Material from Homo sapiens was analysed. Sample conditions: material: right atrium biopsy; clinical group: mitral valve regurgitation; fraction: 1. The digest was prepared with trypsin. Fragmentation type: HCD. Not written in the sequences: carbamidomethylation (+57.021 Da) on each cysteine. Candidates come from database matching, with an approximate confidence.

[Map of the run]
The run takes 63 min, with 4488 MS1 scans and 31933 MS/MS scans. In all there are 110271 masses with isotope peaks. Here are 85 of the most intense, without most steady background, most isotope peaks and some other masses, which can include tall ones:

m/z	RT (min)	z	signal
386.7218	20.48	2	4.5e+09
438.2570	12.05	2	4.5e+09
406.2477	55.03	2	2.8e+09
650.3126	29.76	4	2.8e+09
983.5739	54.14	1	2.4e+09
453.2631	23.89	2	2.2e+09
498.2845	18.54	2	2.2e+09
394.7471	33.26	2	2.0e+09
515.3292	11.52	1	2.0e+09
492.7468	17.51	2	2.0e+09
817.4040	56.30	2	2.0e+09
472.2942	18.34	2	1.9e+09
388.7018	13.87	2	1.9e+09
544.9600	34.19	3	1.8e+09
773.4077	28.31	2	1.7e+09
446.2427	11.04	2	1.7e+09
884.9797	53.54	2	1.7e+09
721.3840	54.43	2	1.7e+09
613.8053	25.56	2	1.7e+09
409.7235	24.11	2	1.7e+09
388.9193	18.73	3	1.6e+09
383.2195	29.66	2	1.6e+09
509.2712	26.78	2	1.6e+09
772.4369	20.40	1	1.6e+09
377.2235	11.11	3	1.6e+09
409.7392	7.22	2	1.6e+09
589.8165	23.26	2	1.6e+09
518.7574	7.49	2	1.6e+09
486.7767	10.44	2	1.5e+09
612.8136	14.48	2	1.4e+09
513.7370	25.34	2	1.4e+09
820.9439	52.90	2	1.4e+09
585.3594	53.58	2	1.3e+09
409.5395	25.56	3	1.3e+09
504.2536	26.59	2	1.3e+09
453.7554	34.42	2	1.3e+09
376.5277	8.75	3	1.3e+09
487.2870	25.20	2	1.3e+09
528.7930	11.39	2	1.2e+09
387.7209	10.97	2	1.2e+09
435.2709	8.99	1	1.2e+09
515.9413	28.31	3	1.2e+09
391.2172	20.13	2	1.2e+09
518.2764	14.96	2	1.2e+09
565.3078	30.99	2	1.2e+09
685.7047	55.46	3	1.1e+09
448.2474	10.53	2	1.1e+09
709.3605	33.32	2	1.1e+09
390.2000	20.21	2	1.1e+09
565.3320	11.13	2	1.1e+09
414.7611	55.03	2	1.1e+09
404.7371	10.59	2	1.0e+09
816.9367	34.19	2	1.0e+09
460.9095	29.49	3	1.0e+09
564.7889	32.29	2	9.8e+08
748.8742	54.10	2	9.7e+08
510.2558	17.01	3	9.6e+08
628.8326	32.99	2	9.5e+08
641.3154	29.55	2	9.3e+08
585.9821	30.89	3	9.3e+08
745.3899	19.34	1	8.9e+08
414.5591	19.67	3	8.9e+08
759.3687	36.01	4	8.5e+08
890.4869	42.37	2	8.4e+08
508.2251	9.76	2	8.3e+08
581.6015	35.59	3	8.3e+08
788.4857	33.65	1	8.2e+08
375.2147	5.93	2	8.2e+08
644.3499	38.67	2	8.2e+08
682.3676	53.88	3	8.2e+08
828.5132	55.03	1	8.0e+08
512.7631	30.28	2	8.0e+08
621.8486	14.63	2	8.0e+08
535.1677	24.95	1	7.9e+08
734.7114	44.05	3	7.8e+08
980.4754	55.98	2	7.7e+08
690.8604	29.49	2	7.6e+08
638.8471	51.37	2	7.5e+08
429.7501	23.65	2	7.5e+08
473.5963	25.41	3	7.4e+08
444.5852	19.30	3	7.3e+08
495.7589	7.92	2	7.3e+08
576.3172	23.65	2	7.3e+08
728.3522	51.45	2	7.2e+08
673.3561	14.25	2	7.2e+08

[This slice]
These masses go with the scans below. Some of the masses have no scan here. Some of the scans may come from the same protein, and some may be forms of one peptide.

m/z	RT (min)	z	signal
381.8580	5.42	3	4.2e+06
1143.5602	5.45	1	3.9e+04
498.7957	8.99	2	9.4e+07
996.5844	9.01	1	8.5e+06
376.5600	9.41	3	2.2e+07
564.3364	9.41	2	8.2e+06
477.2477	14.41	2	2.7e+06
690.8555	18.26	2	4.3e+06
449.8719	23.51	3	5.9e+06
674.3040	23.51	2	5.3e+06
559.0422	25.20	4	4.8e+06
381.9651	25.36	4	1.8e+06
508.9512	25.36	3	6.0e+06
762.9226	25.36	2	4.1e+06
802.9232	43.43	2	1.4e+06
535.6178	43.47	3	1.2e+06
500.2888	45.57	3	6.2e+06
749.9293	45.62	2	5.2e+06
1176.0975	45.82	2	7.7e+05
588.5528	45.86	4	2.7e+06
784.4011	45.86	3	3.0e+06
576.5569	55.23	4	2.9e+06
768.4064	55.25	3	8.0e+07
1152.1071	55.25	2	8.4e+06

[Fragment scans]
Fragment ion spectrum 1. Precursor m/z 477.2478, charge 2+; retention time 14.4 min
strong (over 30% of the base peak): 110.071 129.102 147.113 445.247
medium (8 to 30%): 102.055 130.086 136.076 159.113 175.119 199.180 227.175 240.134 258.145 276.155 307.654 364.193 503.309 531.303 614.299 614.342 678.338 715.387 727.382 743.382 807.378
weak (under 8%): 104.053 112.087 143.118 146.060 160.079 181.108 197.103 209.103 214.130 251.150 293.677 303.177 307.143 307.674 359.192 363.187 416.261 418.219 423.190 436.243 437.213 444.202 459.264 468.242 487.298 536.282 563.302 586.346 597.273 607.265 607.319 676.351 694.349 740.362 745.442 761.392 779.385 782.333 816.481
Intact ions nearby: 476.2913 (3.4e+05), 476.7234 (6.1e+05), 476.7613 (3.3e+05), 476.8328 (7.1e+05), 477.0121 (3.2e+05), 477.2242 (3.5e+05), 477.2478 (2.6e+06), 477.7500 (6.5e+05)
Peaks accounted for: 147.113 = y1, 276.155 = y2, 423.190 = y3, 740.362 = y6, 214.130 = b2, 418.219 = b4, 531.303 = b5, 678.338 = b6, 807.378 = b7, 129.102 = y1-H2O, 130.086 = y1-NH3, 258.145 = y2-H2O, 359.192 = y3-CH4SO, 197.103 = b2-NH3, 614.342 = b6-CH4SO, 743.382 = b7-CH4SO, 503.309 = a5, 779.385 = a7, 445.247 = precursor-CH4SO++, 468.242 = precursor-H2O++, 102.055 = immonium E, 104.053 = immonium M, 112.087 = immonium R-NH3
Sequence: GRFGIM[Oxidation]EK
Match confidence: confident
Source protein: Large ribosomal subunit protein uL22m (MRPL22, Q9NWU5)

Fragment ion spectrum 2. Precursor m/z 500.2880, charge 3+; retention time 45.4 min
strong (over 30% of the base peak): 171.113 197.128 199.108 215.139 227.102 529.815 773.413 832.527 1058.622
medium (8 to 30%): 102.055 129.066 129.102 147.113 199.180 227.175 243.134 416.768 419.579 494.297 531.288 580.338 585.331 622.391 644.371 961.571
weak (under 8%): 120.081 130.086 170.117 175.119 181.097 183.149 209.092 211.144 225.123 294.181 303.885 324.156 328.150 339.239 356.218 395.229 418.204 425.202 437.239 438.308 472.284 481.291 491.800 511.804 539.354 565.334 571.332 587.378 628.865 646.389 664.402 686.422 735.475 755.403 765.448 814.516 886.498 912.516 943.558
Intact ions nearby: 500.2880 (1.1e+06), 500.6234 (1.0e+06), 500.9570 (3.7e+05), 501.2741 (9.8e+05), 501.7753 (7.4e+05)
Peaks accounted for: 147.113 = y1, 294.181 = y2, 395.229 = y3, 494.297 = y4, 622.391 = y5, 735.475 = y6, 832.527 = y7, 416.768 = y7++, 961.571 = y8, 481.291 = y8++, 1058.622 = y9, 529.815 = y9++, 580.338 = y10++, 628.865 = y11++, 419.579 = y11+++, 243.134 = b2, 129.102 = y1-H2O, 130.086 = y1-NH3, 814.516 = y7-H2O, 943.558 = y8-H2O, 472.284 = y8-H2O++, 571.332 = y10-H2O++, 225.123 = b2-H2O, 102.055 = a1, 215.139 = a2, 171.113 = internal PT-CO, 181.097 = internal PT-H2O, 183.149 = internal IP-CO, 199.108 = internal PT, 209.092 = internal PE-H2O, 211.144 = internal IP, 227.102 = internal PE, 324.156 = internal PEP, 328.150 = internal TPE, 339.239 = internal PLK, 425.202 = internal PTPE, 437.239 = internal PEPL, 438.308 = internal PLKV, 539.354 = internal PLKVT, 565.334 = internal PEPLK, 664.402 = internal PEPLKV, 686.422 = internal PLKVTF, 120.081 = immonium F
Sequence: EIPTPEPLKVTFK
Match confidence: confident
Source protein: Caveolae-associated protein 4 (CAVIN4, Q5BKX8)

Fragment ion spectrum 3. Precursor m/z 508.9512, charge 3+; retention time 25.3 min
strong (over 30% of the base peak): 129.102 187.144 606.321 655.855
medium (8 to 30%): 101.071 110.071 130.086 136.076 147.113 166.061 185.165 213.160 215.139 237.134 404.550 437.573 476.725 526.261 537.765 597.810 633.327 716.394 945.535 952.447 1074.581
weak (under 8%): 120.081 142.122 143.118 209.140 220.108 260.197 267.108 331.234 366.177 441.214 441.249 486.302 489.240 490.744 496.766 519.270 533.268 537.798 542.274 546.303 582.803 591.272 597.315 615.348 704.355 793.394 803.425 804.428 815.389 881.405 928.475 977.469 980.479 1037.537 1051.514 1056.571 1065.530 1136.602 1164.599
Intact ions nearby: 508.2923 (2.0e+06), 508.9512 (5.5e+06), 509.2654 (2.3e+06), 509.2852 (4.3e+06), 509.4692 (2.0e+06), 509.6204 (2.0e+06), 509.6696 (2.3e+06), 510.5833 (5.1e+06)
Peaks accounted for: 147.113 = y1, 260.197 = y2, 331.234 = y3, 945.535 = y8, 1074.581 = y9, 606.321 = y10++, 404.550 = y10+++, 655.855 = y11++, 437.573 = y11+++, 215.139 = b2, 597.810 = b10++, 633.327 = b11++, 129.102 = y1-H2O, 130.086 = y1-NH3, 1056.571 = y9-H2O, 597.315 = y10-H2O++, 187.144 = a2, 185.165 = internal IV-CO, 209.140 = internal VH-CO, 213.160 = internal IV, 237.134 = internal VH, 267.108 = internal HE, 366.177 = internal VHE, 110.071 = immonium H
Sequence: TIVHESERLEALK
Match confidence: confident
Source protein: COP9 signalosome complex subunit 4 (COPS4, Q9BT78)

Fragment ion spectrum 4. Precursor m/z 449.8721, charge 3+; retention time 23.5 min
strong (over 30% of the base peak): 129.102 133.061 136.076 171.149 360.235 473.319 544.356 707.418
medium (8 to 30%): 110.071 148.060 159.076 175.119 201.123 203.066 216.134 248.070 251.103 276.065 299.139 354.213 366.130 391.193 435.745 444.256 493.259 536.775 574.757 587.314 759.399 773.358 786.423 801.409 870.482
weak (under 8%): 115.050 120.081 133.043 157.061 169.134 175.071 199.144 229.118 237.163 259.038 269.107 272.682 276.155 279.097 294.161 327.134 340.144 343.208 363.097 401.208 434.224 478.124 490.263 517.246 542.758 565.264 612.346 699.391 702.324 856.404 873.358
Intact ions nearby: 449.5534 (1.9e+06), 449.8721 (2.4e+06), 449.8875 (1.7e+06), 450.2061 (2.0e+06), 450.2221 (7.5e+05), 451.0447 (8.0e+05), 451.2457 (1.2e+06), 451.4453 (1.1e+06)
Peaks accounted for: 175.119 = y1, 360.235 = y3, 473.319 = y4, 237.163 = y4++, 544.356 = y5, 272.682 = y5++, 707.418 = y6, 354.213 = y6++, 870.482 = y7, 435.745 = y7++, 493.259 = y8++, 536.775 = y9++, 276.065 = b2, 363.097 = b3, 478.124 = b4, 343.208 = y3-NH3, 248.070 = a2, 175.071 = internal SD-CO, 203.066 = internal SD, 251.103 = internal DY-CO, 279.097 = internal DY, 299.139 = internal YY-CO, 327.134 = internal YY, 366.130 = internal SDY, 133.043 = immonium C(cam), 136.076 = immonium Y
Sequence: DCSDYYAIGKR
Match confidence: confident
Source protein: Fibroleukin (FGL2, Q14314)

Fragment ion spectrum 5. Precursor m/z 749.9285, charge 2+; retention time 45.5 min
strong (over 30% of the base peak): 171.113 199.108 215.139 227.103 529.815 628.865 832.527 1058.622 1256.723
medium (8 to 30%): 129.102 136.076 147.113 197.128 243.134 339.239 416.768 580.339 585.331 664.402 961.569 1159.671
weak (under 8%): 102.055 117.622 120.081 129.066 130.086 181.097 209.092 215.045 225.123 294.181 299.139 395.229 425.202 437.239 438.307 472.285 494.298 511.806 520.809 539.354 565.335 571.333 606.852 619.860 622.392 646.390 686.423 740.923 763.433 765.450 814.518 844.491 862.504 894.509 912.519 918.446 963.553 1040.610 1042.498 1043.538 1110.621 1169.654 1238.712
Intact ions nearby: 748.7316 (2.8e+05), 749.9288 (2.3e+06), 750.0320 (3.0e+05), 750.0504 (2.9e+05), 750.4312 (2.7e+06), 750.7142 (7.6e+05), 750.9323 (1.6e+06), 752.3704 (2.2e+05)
The same neutral mass as scan 2, in a different charge state and at about the same time. The peaks in common include that scan's y5, y7, y7++, y8, y9, y9++, y10++ and y11++.
Peaks accounted for: 147.113 = y1, 294.181 = y2, 395.229 = y3, 494.298 = y4, 622.392 = y5, 832.527 = y7, 416.768 = y7++, 961.569 = y8, 1058.622 = y9, 529.815 = y9++, 1159.671 = y10, 580.339 = y10++, 1256.723 = y11, 628.865 = y11++, 243.134 = b2, 129.102 = y1-H2O, 130.086 = y1-NH3, 814.518 = y7-H2O, 472.285 = y8-H2O++, 1040.610 = y9-H2O, 520.809 = y9-H2O++, 571.333 = y10-H2O++, 1238.712 = y11-H2O, 619.860 = y11-H2O++, 225.123 = b2-H2O, 102.055 = a1, 215.139 = a2, 740.923 = precursor-H2O++, 171.113 = internal PT-CO, 181.097 = internal PT-H2O, 199.108 = internal PT, 209.092 = internal PE-H2O, 227.103 = internal PE, 339.239 = internal PLK, 425.202 = internal PTPE, 437.239 = internal PEPL, 438.307 = internal PLKV, 539.354 = internal PLKVT, 565.335 = internal PEPLK, 664.402 = internal PEPLKV, 686.423 = internal PLKVTF, 120.081 = immonium F
Sequence: EIPTPEPLKVTFK
Match confidence: confident
Source protein: Caveolae-associated protein 4 (CAVIN4, Q5BKX8)

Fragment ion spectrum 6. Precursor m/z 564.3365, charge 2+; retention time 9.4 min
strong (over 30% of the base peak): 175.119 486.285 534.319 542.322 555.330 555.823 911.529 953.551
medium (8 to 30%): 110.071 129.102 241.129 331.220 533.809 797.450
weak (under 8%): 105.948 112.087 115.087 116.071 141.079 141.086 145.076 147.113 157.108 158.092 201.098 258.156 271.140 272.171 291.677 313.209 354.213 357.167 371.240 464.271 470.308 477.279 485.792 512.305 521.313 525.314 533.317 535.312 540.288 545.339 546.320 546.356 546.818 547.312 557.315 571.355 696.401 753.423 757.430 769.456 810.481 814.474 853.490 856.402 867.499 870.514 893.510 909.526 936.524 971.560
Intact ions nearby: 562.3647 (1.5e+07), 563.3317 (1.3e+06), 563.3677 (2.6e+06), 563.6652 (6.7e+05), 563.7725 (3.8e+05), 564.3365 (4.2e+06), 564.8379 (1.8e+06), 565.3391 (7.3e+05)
Peaks accounted for: 175.119 = y1, 331.220 = y2, 557.315 = y4, 757.430 = y6, 870.514 = y7, 258.156 = b2, 371.240 = b3, 470.308 = b4, 571.355 = b5, 797.450 = b7, 953.551 = b8, 477.279 = b8++, 157.108 = y1-H2O, 158.092 = y1-NH3, 313.209 = y2-H2O, 540.288 = y4-NH3, 853.490 = y7-NH3, 241.129 = b2-NH3, 354.213 = b3-NH3, 936.524 = b8-NH3, 769.456 = a7, 555.330 = precursor-H2O++, 555.823 = precursor-NH3++, 112.087 = immonium R-NH3
Sequence: TRIVTPERR
Match confidence: confident
Source protein: Caveolae-associated protein 4 (CAVIN4, Q5BKX8)

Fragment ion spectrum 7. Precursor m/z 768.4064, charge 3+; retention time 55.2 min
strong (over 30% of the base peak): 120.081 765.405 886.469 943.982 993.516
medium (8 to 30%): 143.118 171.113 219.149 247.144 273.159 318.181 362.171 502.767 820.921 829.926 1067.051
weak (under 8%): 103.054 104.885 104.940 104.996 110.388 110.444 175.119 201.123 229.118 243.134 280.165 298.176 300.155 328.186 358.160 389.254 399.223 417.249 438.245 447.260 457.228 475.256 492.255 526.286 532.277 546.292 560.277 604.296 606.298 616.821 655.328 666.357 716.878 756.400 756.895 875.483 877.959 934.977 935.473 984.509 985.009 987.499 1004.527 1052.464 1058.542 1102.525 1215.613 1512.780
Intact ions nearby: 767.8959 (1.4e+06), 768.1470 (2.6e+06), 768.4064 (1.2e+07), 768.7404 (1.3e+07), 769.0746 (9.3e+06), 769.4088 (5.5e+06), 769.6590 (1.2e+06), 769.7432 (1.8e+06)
Peaks accounted for: 175.119 = y1, 492.255 = y4, 606.298 = y5, 875.483 = y7, 438.245 = y7++, 1004.527 = y8, 502.767 = y8++, 560.277 = y9++, 616.821 = y10++, 666.357 = y11++, 716.878 = y12++, 765.405 = y13++, 829.926 = y14++, 886.469 = y15++, 943.982 = y16++, 993.516 = y17++, 1067.051 = y18++, 171.113 = b2, 318.181 = b3, 417.249 = b4, 532.277 = b5, 987.499 = y8-NH3, 1102.525 = y9-NH3, 1215.613 = y10-NH3, 1512.780 = y13-NH3, 756.895 = y13-NH3++, 820.921 = y14-H2O++, 877.959 = y15-NH3++, 935.473 = y16-NH3++, 984.509 = y17-H2O++, 985.009 = y17-NH3++, 1058.542 = y18-NH3++, 143.118 = a2, 389.254 = a4, 201.123 = internal TV, 219.149 = internal VF-CO, 229.118 = internal DL, 243.134 = internal LE, 247.144 = internal VF, 280.165 = internal PTV-H2O, 298.176 = internal PTV, 328.186 = internal VDL, 358.160 = internal DLE, 362.171 = internal FVD, 457.228 = internal VDLE, 475.256 = internal FVDL, 526.286 = internal PTVID, 655.328 = internal PTVIDE, 120.081 = immonium F
Sequence: AVFVDLEPTVIDEIRNGPYR
Match confidence: confident
Source protein: Tubulin alpha-4A chain (TUBA4A, P68366)

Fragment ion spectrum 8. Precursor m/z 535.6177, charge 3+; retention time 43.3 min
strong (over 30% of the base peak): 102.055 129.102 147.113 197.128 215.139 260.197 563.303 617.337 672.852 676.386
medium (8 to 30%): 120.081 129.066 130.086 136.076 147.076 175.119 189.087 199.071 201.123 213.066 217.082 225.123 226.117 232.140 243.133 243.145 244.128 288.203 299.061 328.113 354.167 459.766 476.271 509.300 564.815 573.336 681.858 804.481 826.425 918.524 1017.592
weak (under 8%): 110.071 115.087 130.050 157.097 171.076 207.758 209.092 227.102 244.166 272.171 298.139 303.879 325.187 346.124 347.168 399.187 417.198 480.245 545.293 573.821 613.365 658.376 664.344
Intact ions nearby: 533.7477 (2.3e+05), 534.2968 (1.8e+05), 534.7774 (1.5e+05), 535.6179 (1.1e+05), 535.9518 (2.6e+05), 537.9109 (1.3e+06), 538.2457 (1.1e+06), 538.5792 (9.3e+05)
Peaks accounted for: 147.113 = y1, 260.197 = y2, 476.271 = y4, 563.303 = y5, 676.386 = y6, 804.481 = y7, 918.524 = y8, 459.766 = y8++, 1017.592 = y9, 509.300 = y9++, 573.821 = y10++, 617.337 = y11++, 681.858 = y12++, 243.133 = b2, 129.102 = y1-H2O, 130.086 = y1-NH3, 545.293 = y5-H2O, 658.376 = y6-H2O, 564.815 = y10-H2O++, 672.852 = y12-H2O++, 225.123 = b2-H2O, 354.167 = b3-H2O, 102.055 = a1, 215.139 = a2, 189.087 = internal ES-CO, 199.071 = internal ES-H2O, 201.123 = internal LS, 217.082 = internal ES, 243.145 = internal NK, 328.113 = internal ESE-H2O, 346.124 = internal ESE, 417.198 = internal LSSE
Sequence: ELESEVNKLSSELK
Match confidence: confident
Source protein: Fibroleukin (FGL2, Q14314)

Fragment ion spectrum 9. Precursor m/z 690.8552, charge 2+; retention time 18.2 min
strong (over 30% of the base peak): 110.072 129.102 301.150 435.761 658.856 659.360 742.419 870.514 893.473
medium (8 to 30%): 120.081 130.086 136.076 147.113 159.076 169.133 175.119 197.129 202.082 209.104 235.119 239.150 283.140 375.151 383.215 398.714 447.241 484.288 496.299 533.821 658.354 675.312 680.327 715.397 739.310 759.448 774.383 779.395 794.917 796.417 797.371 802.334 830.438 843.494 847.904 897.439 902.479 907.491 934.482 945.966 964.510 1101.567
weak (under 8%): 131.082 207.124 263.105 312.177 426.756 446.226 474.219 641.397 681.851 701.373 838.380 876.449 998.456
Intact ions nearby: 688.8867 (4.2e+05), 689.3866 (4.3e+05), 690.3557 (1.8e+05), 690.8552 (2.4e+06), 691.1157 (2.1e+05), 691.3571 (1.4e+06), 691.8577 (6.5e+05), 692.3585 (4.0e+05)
Peaks accounted for: 147.113 = y1, 680.327 = y6, 779.395 = y7, 907.491 = y8, 159.076 = b2, 375.151 = b4, 474.219 = b5, 129.102 = y1-H2O, 130.086 = y1-NH3, 715.397 = y7-CH4SO, 843.494 = y8-CH4SO, 131.082 = a2, 446.226 = a5, 658.856 = precursor-CH4SO++, 681.851 = precursor-H2O++, 659.360 = precursor-CH4SO++ 13C
Sequence: SATDVKVTADM[Oxidation]VK
Match confidence: fairly confident
Source protein: Laminin subunit beta-1 (LAMB1, P07942)

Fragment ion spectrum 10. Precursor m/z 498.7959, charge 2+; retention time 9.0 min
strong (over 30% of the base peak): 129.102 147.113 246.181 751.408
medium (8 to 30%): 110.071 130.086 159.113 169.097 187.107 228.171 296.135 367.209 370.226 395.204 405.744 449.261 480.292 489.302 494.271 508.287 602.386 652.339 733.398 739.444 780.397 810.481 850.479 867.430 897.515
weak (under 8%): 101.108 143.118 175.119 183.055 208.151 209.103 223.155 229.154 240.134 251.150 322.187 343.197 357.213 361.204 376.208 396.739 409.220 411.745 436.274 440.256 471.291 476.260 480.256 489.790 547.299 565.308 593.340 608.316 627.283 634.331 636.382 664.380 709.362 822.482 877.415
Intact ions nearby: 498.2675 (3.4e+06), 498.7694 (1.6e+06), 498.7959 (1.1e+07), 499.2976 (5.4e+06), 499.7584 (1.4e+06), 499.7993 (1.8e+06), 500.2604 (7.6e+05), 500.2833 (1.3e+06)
Peaks accounted for: 147.113 = y1, 246.181 = y2, 361.204 = y3, 489.302 = y4, 602.386 = y5, 739.444 = y6, 370.226 = y6++, 810.481 = y7, 405.744 = y7++, 897.515 = y8, 449.261 = y8++, 187.107 = b2, 395.204 = b4, 508.287 = b5, 636.382 = b6, 751.408 = b7, 376.208 = b7++, 850.479 = b8, 129.102 = y1-H2O, 130.086 = y1-NH3, 228.171 = y2-H2O, 229.154 = y2-NH3, 343.197 = y3-H2O, 471.291 = y4-H2O, 396.739 = y7-H2O++, 440.256 = y8-H2O++, 169.097 = b2-H2O, 240.134 = b3-H2O, 733.398 = b7-H2O, 159.113 = a2, 367.209 = a4, 480.292 = a5, 822.482 = a8, 489.790 = precursor-H2O++, 209.103 = internal AH, 223.155 = internal HI-CO, 251.150 = internal HI, 296.135 = internal SAH, 322.187 = internal AHI, 357.213 = internal IKD, 409.220 = internal SAHI, 494.271 = internal HIKD, 101.108 = immonium K, 110.071 = immonium H
Sequence: VSAHIKDVK
Match confidence: confident
Source protein: Caveolae-associated protein 4 (CAVIN4, Q5BKX8)

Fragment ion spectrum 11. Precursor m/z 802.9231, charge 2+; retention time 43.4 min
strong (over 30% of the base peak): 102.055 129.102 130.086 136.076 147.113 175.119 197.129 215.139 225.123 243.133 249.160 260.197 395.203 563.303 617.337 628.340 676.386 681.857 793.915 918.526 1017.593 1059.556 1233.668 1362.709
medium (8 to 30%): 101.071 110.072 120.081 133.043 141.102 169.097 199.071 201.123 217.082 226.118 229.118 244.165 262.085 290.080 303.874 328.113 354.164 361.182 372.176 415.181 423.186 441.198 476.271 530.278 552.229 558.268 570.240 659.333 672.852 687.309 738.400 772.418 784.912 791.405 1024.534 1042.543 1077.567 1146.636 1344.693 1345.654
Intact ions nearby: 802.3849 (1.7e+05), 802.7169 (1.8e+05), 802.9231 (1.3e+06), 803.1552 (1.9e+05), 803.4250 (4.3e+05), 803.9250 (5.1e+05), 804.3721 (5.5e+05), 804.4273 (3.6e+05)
The same neutral mass as scan 8, in a different charge state and at about the same time. The peaks in common include scan 8's y2, y4, y5, y6, y8, y9, y11++ and y12++.
Peaks accounted for: 147.113 = y1, 260.197 = y2, 476.271 = y4, 563.303 = y5, 676.386 = y6, 918.526 = y8, 1017.593 = y9, 1146.636 = y10, 1233.668 = y11, 617.337 = y11++, 1362.709 = y12, 681.857 = y12++, 738.400 = y13++, 243.133 = b2, 372.176 = b3, 1042.543 = b9, 1345.654 = b12, 129.102 = y1-H2O, 130.086 = y1-NH3, 1344.693 = y12-H2O, 672.852 = y12-H2O++, 225.123 = b2-H2O, 354.164 = b3-H2O, 441.198 = b4-H2O, 570.240 = b5-H2O, 1024.534 = b9-H2O, 102.055 = a1, 215.139 = a2, 793.915 = precursor-H2O++, 199.071 = internal ES-H2O, 201.123 = internal LS, 217.082 = internal ES, 229.118 = internal EV
Sequence: ELESEVNKLSSELK
Match confidence: confident
Source protein: Fibroleukin (FGL2, Q14314)

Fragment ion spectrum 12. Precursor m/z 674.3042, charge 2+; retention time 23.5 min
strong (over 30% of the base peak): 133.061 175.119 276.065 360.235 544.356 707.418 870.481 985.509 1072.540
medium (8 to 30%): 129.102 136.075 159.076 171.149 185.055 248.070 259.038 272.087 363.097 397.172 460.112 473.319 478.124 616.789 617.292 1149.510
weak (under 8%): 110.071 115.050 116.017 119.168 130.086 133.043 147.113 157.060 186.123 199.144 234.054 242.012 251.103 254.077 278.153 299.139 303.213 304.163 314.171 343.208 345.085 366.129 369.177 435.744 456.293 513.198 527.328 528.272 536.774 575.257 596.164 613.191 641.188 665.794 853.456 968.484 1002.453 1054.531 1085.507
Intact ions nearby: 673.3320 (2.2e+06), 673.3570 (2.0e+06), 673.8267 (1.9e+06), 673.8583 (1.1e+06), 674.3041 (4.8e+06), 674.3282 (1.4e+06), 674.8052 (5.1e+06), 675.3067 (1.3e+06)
Same neutral mass as scan 4, in a different charge state and at about the same time. Recurring here: that scan's y1, y3, y4, y5, y6, y7, y7++ and y9++.
Peaks accounted for: 175.119 = y1, 303.213 = y2, 360.235 = y3, 473.319 = y4, 544.356 = y5, 707.418 = y6, 870.481 = y7, 435.744 = y7++, 985.509 = y8, 1072.540 = y9, 536.774 = y9++, 616.789 = y10++, 276.065 = b2, 363.097 = b3, 478.124 = b4, 641.188 = b5, 343.208 = y3-NH3, 456.293 = y4-NH3, 527.328 = y5-NH3, 853.456 = y7-NH3, 968.484 = y8-NH3, 1054.531 = y9-H2O, 345.085 = b3-H2O, 460.112 = b4-H2O, 248.070 = a2, 613.191 = a5, 665.794 = precursor-NH3++, 186.123 = internal GK, 366.129 = internal SDY, 513.198 = internal DYYA, 133.043 = immonium C(cam), 136.075 = immonium Y, 617.292 = y10++ 13C
Sequence: DCSDYYAIGKR
Match confidence: confident
Source protein: Fibroleukin (FGL2, Q14314)

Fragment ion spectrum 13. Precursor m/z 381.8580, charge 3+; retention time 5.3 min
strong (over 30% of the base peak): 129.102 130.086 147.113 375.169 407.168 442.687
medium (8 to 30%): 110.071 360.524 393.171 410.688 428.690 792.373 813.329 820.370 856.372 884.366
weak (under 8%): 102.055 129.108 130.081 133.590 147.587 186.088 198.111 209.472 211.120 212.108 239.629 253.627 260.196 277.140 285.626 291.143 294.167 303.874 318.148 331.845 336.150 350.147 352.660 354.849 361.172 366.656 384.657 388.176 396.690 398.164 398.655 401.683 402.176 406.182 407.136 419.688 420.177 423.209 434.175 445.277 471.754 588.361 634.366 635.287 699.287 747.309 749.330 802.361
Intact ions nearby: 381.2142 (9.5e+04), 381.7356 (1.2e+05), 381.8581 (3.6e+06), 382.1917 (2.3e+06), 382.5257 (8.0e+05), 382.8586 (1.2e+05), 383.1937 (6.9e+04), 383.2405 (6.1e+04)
Peaks accounted for: 147.113 = y1, 260.196 = y2, 445.277 = y4, 294.167 = b2, 147.587 = b2++, 423.209 = b3, 212.108 = b3++, 285.626 = b4++, 699.287 = b5, 350.147 = b5++, 813.329 = b6, 407.168 = b6++, 884.366 = b7, 442.687 = b7++, 129.102 = y1-H2O, 130.086 = y1-NH3, 277.140 = b2-NH3, 406.182 = b3-NH3, 635.287 = b5-CH4SO, 749.330 = b6-CH4SO, 398.164 = b6-H2O++, 398.655 = b6-NH3++, 820.370 = b7-CH4SO, 434.175 = b7-NH3++, 856.372 = a7, 360.524 = precursor-CH4SO+++, 186.088 = internal NA, 102.055 = immonium E, 110.071 = immonium H
Sequence: HREM[Oxidation]ENAIK
Match confidence: confident
Source protein: Caveolae-associated protein 4 (CAVIN4, Q5BKX8)

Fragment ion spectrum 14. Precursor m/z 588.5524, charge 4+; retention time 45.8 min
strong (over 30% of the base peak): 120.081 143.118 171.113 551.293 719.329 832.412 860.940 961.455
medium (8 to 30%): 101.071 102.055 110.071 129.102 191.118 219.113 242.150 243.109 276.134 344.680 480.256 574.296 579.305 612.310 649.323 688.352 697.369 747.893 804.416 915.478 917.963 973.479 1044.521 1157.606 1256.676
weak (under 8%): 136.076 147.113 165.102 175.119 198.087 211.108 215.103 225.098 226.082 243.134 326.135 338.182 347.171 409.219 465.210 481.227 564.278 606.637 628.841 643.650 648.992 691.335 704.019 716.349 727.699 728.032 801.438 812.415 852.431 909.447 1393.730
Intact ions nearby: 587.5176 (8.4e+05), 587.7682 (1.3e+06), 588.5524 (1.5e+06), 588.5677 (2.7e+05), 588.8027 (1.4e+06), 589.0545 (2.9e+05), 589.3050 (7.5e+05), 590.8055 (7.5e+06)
Peaks accounted for: 175.119 = y1, 338.182 = y2, 409.219 = y3, 480.256 = y4, 551.293 = y5, 688.352 = y6, 344.680 = y6++, 801.438 = y7, 915.478 = y8, 1044.521 = y9, 1157.606 = y10, 579.305 = y10++, 1256.676 = y11, 628.841 = y11++, 1393.730 = y12, 697.369 = y12++, 747.893 = y13++, 812.415 = y14++, 860.940 = y15++, 574.296 = y15+++, 917.963 = y16++, 612.310 = y16+++, 704.019 = y18+++, 727.699 = y19+++, 171.113 = b2, 242.150 = b3, 852.431 = y15-NH3++, 909.447 = y16-NH3++, 973.479 = y17-NH3++, 143.118 = a2, 191.118 = internal AF-CO, 219.113 = internal AF, 243.109 = internal QN, 243.134 = internal IE, 276.134 = internal FQ, 347.171 = internal AFQ, 465.210 = internal PQ[Deamidated]TH, 564.278 = internal PQ[Deamidated]THV, 101.071 = immonium Q, 102.055 = immonium E, 110.071 = immonium H, 120.081 = immonium F, 136.076 = immonium Y, 728.032 = y19+++ 13C
Sequence: AVAFQNPQ[Deamidated]THVIENLHAAAYR
Match confidence: confident
Source protein: Cytochrome b-c1 complex subunit 2, mitochondrial (UQCRC2, P22695)

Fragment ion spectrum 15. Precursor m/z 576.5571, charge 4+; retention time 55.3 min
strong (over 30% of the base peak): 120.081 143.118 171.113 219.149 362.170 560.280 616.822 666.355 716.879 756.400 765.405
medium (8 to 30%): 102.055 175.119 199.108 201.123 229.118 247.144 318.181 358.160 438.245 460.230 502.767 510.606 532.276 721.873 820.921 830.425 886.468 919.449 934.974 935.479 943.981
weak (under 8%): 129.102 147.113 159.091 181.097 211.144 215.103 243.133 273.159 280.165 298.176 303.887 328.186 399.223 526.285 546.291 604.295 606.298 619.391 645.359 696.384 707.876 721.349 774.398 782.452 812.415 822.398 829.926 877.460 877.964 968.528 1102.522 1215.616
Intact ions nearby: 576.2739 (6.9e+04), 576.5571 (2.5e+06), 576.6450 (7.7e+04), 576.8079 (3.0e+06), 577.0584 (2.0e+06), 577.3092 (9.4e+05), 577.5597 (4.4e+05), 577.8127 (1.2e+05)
Same neutral mass as scan 7, in a different charge state and at about the same time. Recurring here: that scan's y9++, y10++, y11++, y12++, y13++, y14++, y15++ and y16++.
Peaks accounted for: 175.119 = y1, 606.298 = y5, 438.245 = y7++, 502.767 = y8++, 560.280 = y9++, 616.822 = y10++, 666.355 = y11++, 716.879 = y12++, 765.405 = y13++, 510.606 = y13+++, 829.926 = y14++, 886.468 = y15++, 943.981 = y16++, 171.113 = b2, 318.181 = b3, 532.276 = b5, 645.359 = b6, 774.398 = b7, 1102.522 = y9-NH3, 1215.616 = y10-NH3, 707.876 = y12-H2O++, 820.921 = y14-H2O++, 877.460 = y15-H2O++, 877.964 = y15-NH3++, 143.118 = a2, 181.097 = internal PT-H2O, 199.108 = internal PT, 201.123 = internal TV, 215.103 = internal VD, 219.149 = internal VF-CO, 229.118 = internal DL, 243.133 = internal LE, 247.144 = internal VF, 280.165 = internal PTV-H2O, 298.176 = internal PTV, 328.186 = internal VDL, 358.160 = internal DLE, 362.170 = internal FVD, 526.285 = internal PTVID, 102.055 = immonium E, 120.081 = immonium F, 830.425 = y14++ 13C
Sequence: AVFVDLEPTVIDEIRNGPYR
Match confidence: confident
Source protein: Tubulin alpha-4A chain (TUBA4A, P68366)

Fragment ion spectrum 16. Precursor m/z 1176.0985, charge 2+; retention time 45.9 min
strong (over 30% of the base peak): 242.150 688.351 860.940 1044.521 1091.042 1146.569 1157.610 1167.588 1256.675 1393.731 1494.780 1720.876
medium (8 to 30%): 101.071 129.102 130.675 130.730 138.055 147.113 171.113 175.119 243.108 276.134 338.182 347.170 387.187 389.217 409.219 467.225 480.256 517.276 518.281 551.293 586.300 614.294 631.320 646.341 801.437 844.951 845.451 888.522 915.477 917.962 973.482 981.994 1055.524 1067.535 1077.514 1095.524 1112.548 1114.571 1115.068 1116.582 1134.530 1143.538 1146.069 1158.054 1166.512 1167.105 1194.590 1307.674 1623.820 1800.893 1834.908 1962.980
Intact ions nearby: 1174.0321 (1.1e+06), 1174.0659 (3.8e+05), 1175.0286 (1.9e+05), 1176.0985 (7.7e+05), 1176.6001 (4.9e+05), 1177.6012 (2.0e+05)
Same neutral mass as scan 14, in a different charge state and at about the same time. Shared peaks include that scan's y7, y8, y9, y10, y11, y12, y15++ and y16++.
Peaks accounted for: 175.119 = y1, 338.182 = y2, 409.219 = y3, 480.256 = y4, 551.293 = y5, 688.351 = y6, 801.437 = y7, 915.477 = y8, 1044.521 = y9, 1157.610 = y10, 1256.675 = y11, 1393.731 = y12, 1494.780 = y13, 1623.820 = y14, 1720.876 = y15, 860.940 = y15++, 1834.908 = y16, 917.962 = y16++, 1962.980 = y17, 981.994 = y17++, 1055.524 = y18++, 1091.042 = y19++, 171.113 = b2, 242.150 = b3, 389.217 = b4, 517.276 = b5, 631.320 = b6, 1095.524 = b10, 1194.590 = b11, 1307.674 = b12, 1800.893 = b16, 973.482 = y17-NH3++, 614.294 = b6-NH3, 1077.514 = b10-H2O, 1167.588 = precursor-NH3++, 243.108 = internal QN, 276.134 = internal FQ, 347.170 = internal AFQ, 467.225 = internal Q[Deamidated]THV, 101.071 = immonium Q
Sequence: AVAFQNPQ[Deamidated]THVIENLHAAAYR
Match confidence: confident
Source protein: Cytochrome b-c1 complex subunit 2, mitochondrial (UQCRC2, P22695)

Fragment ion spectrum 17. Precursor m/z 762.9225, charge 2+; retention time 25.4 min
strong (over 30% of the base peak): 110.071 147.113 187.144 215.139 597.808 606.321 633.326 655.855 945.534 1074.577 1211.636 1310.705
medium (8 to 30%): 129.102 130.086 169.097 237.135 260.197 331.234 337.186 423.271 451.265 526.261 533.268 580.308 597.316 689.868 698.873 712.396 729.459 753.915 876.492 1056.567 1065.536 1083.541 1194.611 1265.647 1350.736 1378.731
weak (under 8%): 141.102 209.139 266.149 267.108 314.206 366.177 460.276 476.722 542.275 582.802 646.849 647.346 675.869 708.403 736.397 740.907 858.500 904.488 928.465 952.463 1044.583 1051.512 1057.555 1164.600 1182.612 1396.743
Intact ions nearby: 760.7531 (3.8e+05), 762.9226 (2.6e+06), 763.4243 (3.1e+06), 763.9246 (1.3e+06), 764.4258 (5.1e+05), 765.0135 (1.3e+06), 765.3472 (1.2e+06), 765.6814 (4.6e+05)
The same neutral mass as scan 3, at another charge and at about the same time. Shared peaks include scan 3's b11++, y1, y2, y3, y8, y9, y10++ and y11++.
Peaks accounted for: 147.113 = y1, 260.197 = y2, 331.234 = y3, 460.276 = y4, 729.459 = y6, 858.500 = y7, 945.534 = y8, 1074.577 = y9, 1211.636 = y10, 606.321 = y10++, 1310.705 = y11, 655.855 = y11++, 712.396 = y12++, 215.139 = b2, 314.206 = b3, 451.265 = b4, 580.308 = b5, 1194.611 = b10, 597.808 = b10++, 1265.647 = b11, 633.326 = b11++, 1378.731 = b12, 689.868 = b12++, 129.102 = y1-H2O, 130.086 = y1-NH3, 1056.567 = y9-H2O, 1057.555 = y9-NH3, 597.316 = y10-H2O++, 646.849 = y11-H2O++, 647.346 = y11-NH3++, 187.144 = a2, 423.271 = a4, 1350.736 = a12, 753.915 = precursor-H2O++, 209.139 = internal VH-CO, 237.135 = internal VH, 267.108 = internal HE, 366.177 = internal VHE, 110.071 = immonium H
Sequence: TIVHESERLEALK
Match confidence: confident
Source protein: COP9 signalosome complex subunit 4 (COPS4, Q9BT78)

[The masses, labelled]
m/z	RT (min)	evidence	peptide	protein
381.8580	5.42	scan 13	HREM[Oxidation]ENAIK	CAVIN4
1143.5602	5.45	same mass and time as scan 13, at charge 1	HREM[Oxidation]ENAIK	CAVIN4
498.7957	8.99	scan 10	VSAHIKDVK	CAVIN4
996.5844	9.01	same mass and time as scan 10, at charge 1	VSAHIKDVK	CAVIN4
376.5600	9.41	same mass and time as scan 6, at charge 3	TRIVTPERR	CAVIN4
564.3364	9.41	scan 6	TRIVTPERR	CAVIN4
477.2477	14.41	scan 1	GRFGIM[Oxidation]EK	MRPL22
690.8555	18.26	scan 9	SATDVKVTADM[Oxidation]VK	LAMB1
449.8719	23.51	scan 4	DCSDYYAIGKR	FGL2
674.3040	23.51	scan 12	DCSDYYAIGKR	FGL2
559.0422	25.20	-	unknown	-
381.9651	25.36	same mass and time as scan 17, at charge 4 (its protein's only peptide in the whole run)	TIVHESERLEALK	COPS4 (rests on one peptide)
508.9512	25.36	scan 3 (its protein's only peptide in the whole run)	TIVHESERLEALK	COPS4 (rests on one peptide)
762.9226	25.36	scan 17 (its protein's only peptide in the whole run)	TIVHESERLEALK	COPS4 (rests on one peptide)
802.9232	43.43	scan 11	ELESEVNKLSSELK	FGL2
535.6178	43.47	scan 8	ELESEVNKLSSELK	FGL2
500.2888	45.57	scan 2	EIPTPEPLKVTFK	CAVIN4
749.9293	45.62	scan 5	EIPTPEPLKVTFK	CAVIN4
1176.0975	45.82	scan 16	AVAFQNPQ[Deamidated]THVIENLHAAAYR	UQCRC2
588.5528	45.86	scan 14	AVAFQNPQ[Deamidated]THVIENLHAAAYR	UQCRC2
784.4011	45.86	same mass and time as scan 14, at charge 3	AVAFQNPQ[Deamidated]THVIENLHAAAYR	UQCRC2
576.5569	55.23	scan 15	AVFVDLEPTVIDEIRNGPYR	TUBA4A
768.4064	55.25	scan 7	AVFVDLEPTVIDEIRNGPYR	TUBA4A
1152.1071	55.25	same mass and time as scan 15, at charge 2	AVFVDLEPTVIDEIRNGPYR	TUBA4A

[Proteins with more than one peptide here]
- Scans 2, 5, 6, 10 and 13: 4 peptides of Caveolae-associated protein 4 (CAVIN4, Q5BKX8). These scans cover residues 58-66, 96-104, 223-231 and 333-345 of its 364 residues.
- Scans 4, 8, 11 and 12: 2 peptides of Fibroleukin (FGL2, Q14314). These scans cover residues 132-145 and 212-222 of its 439 residues.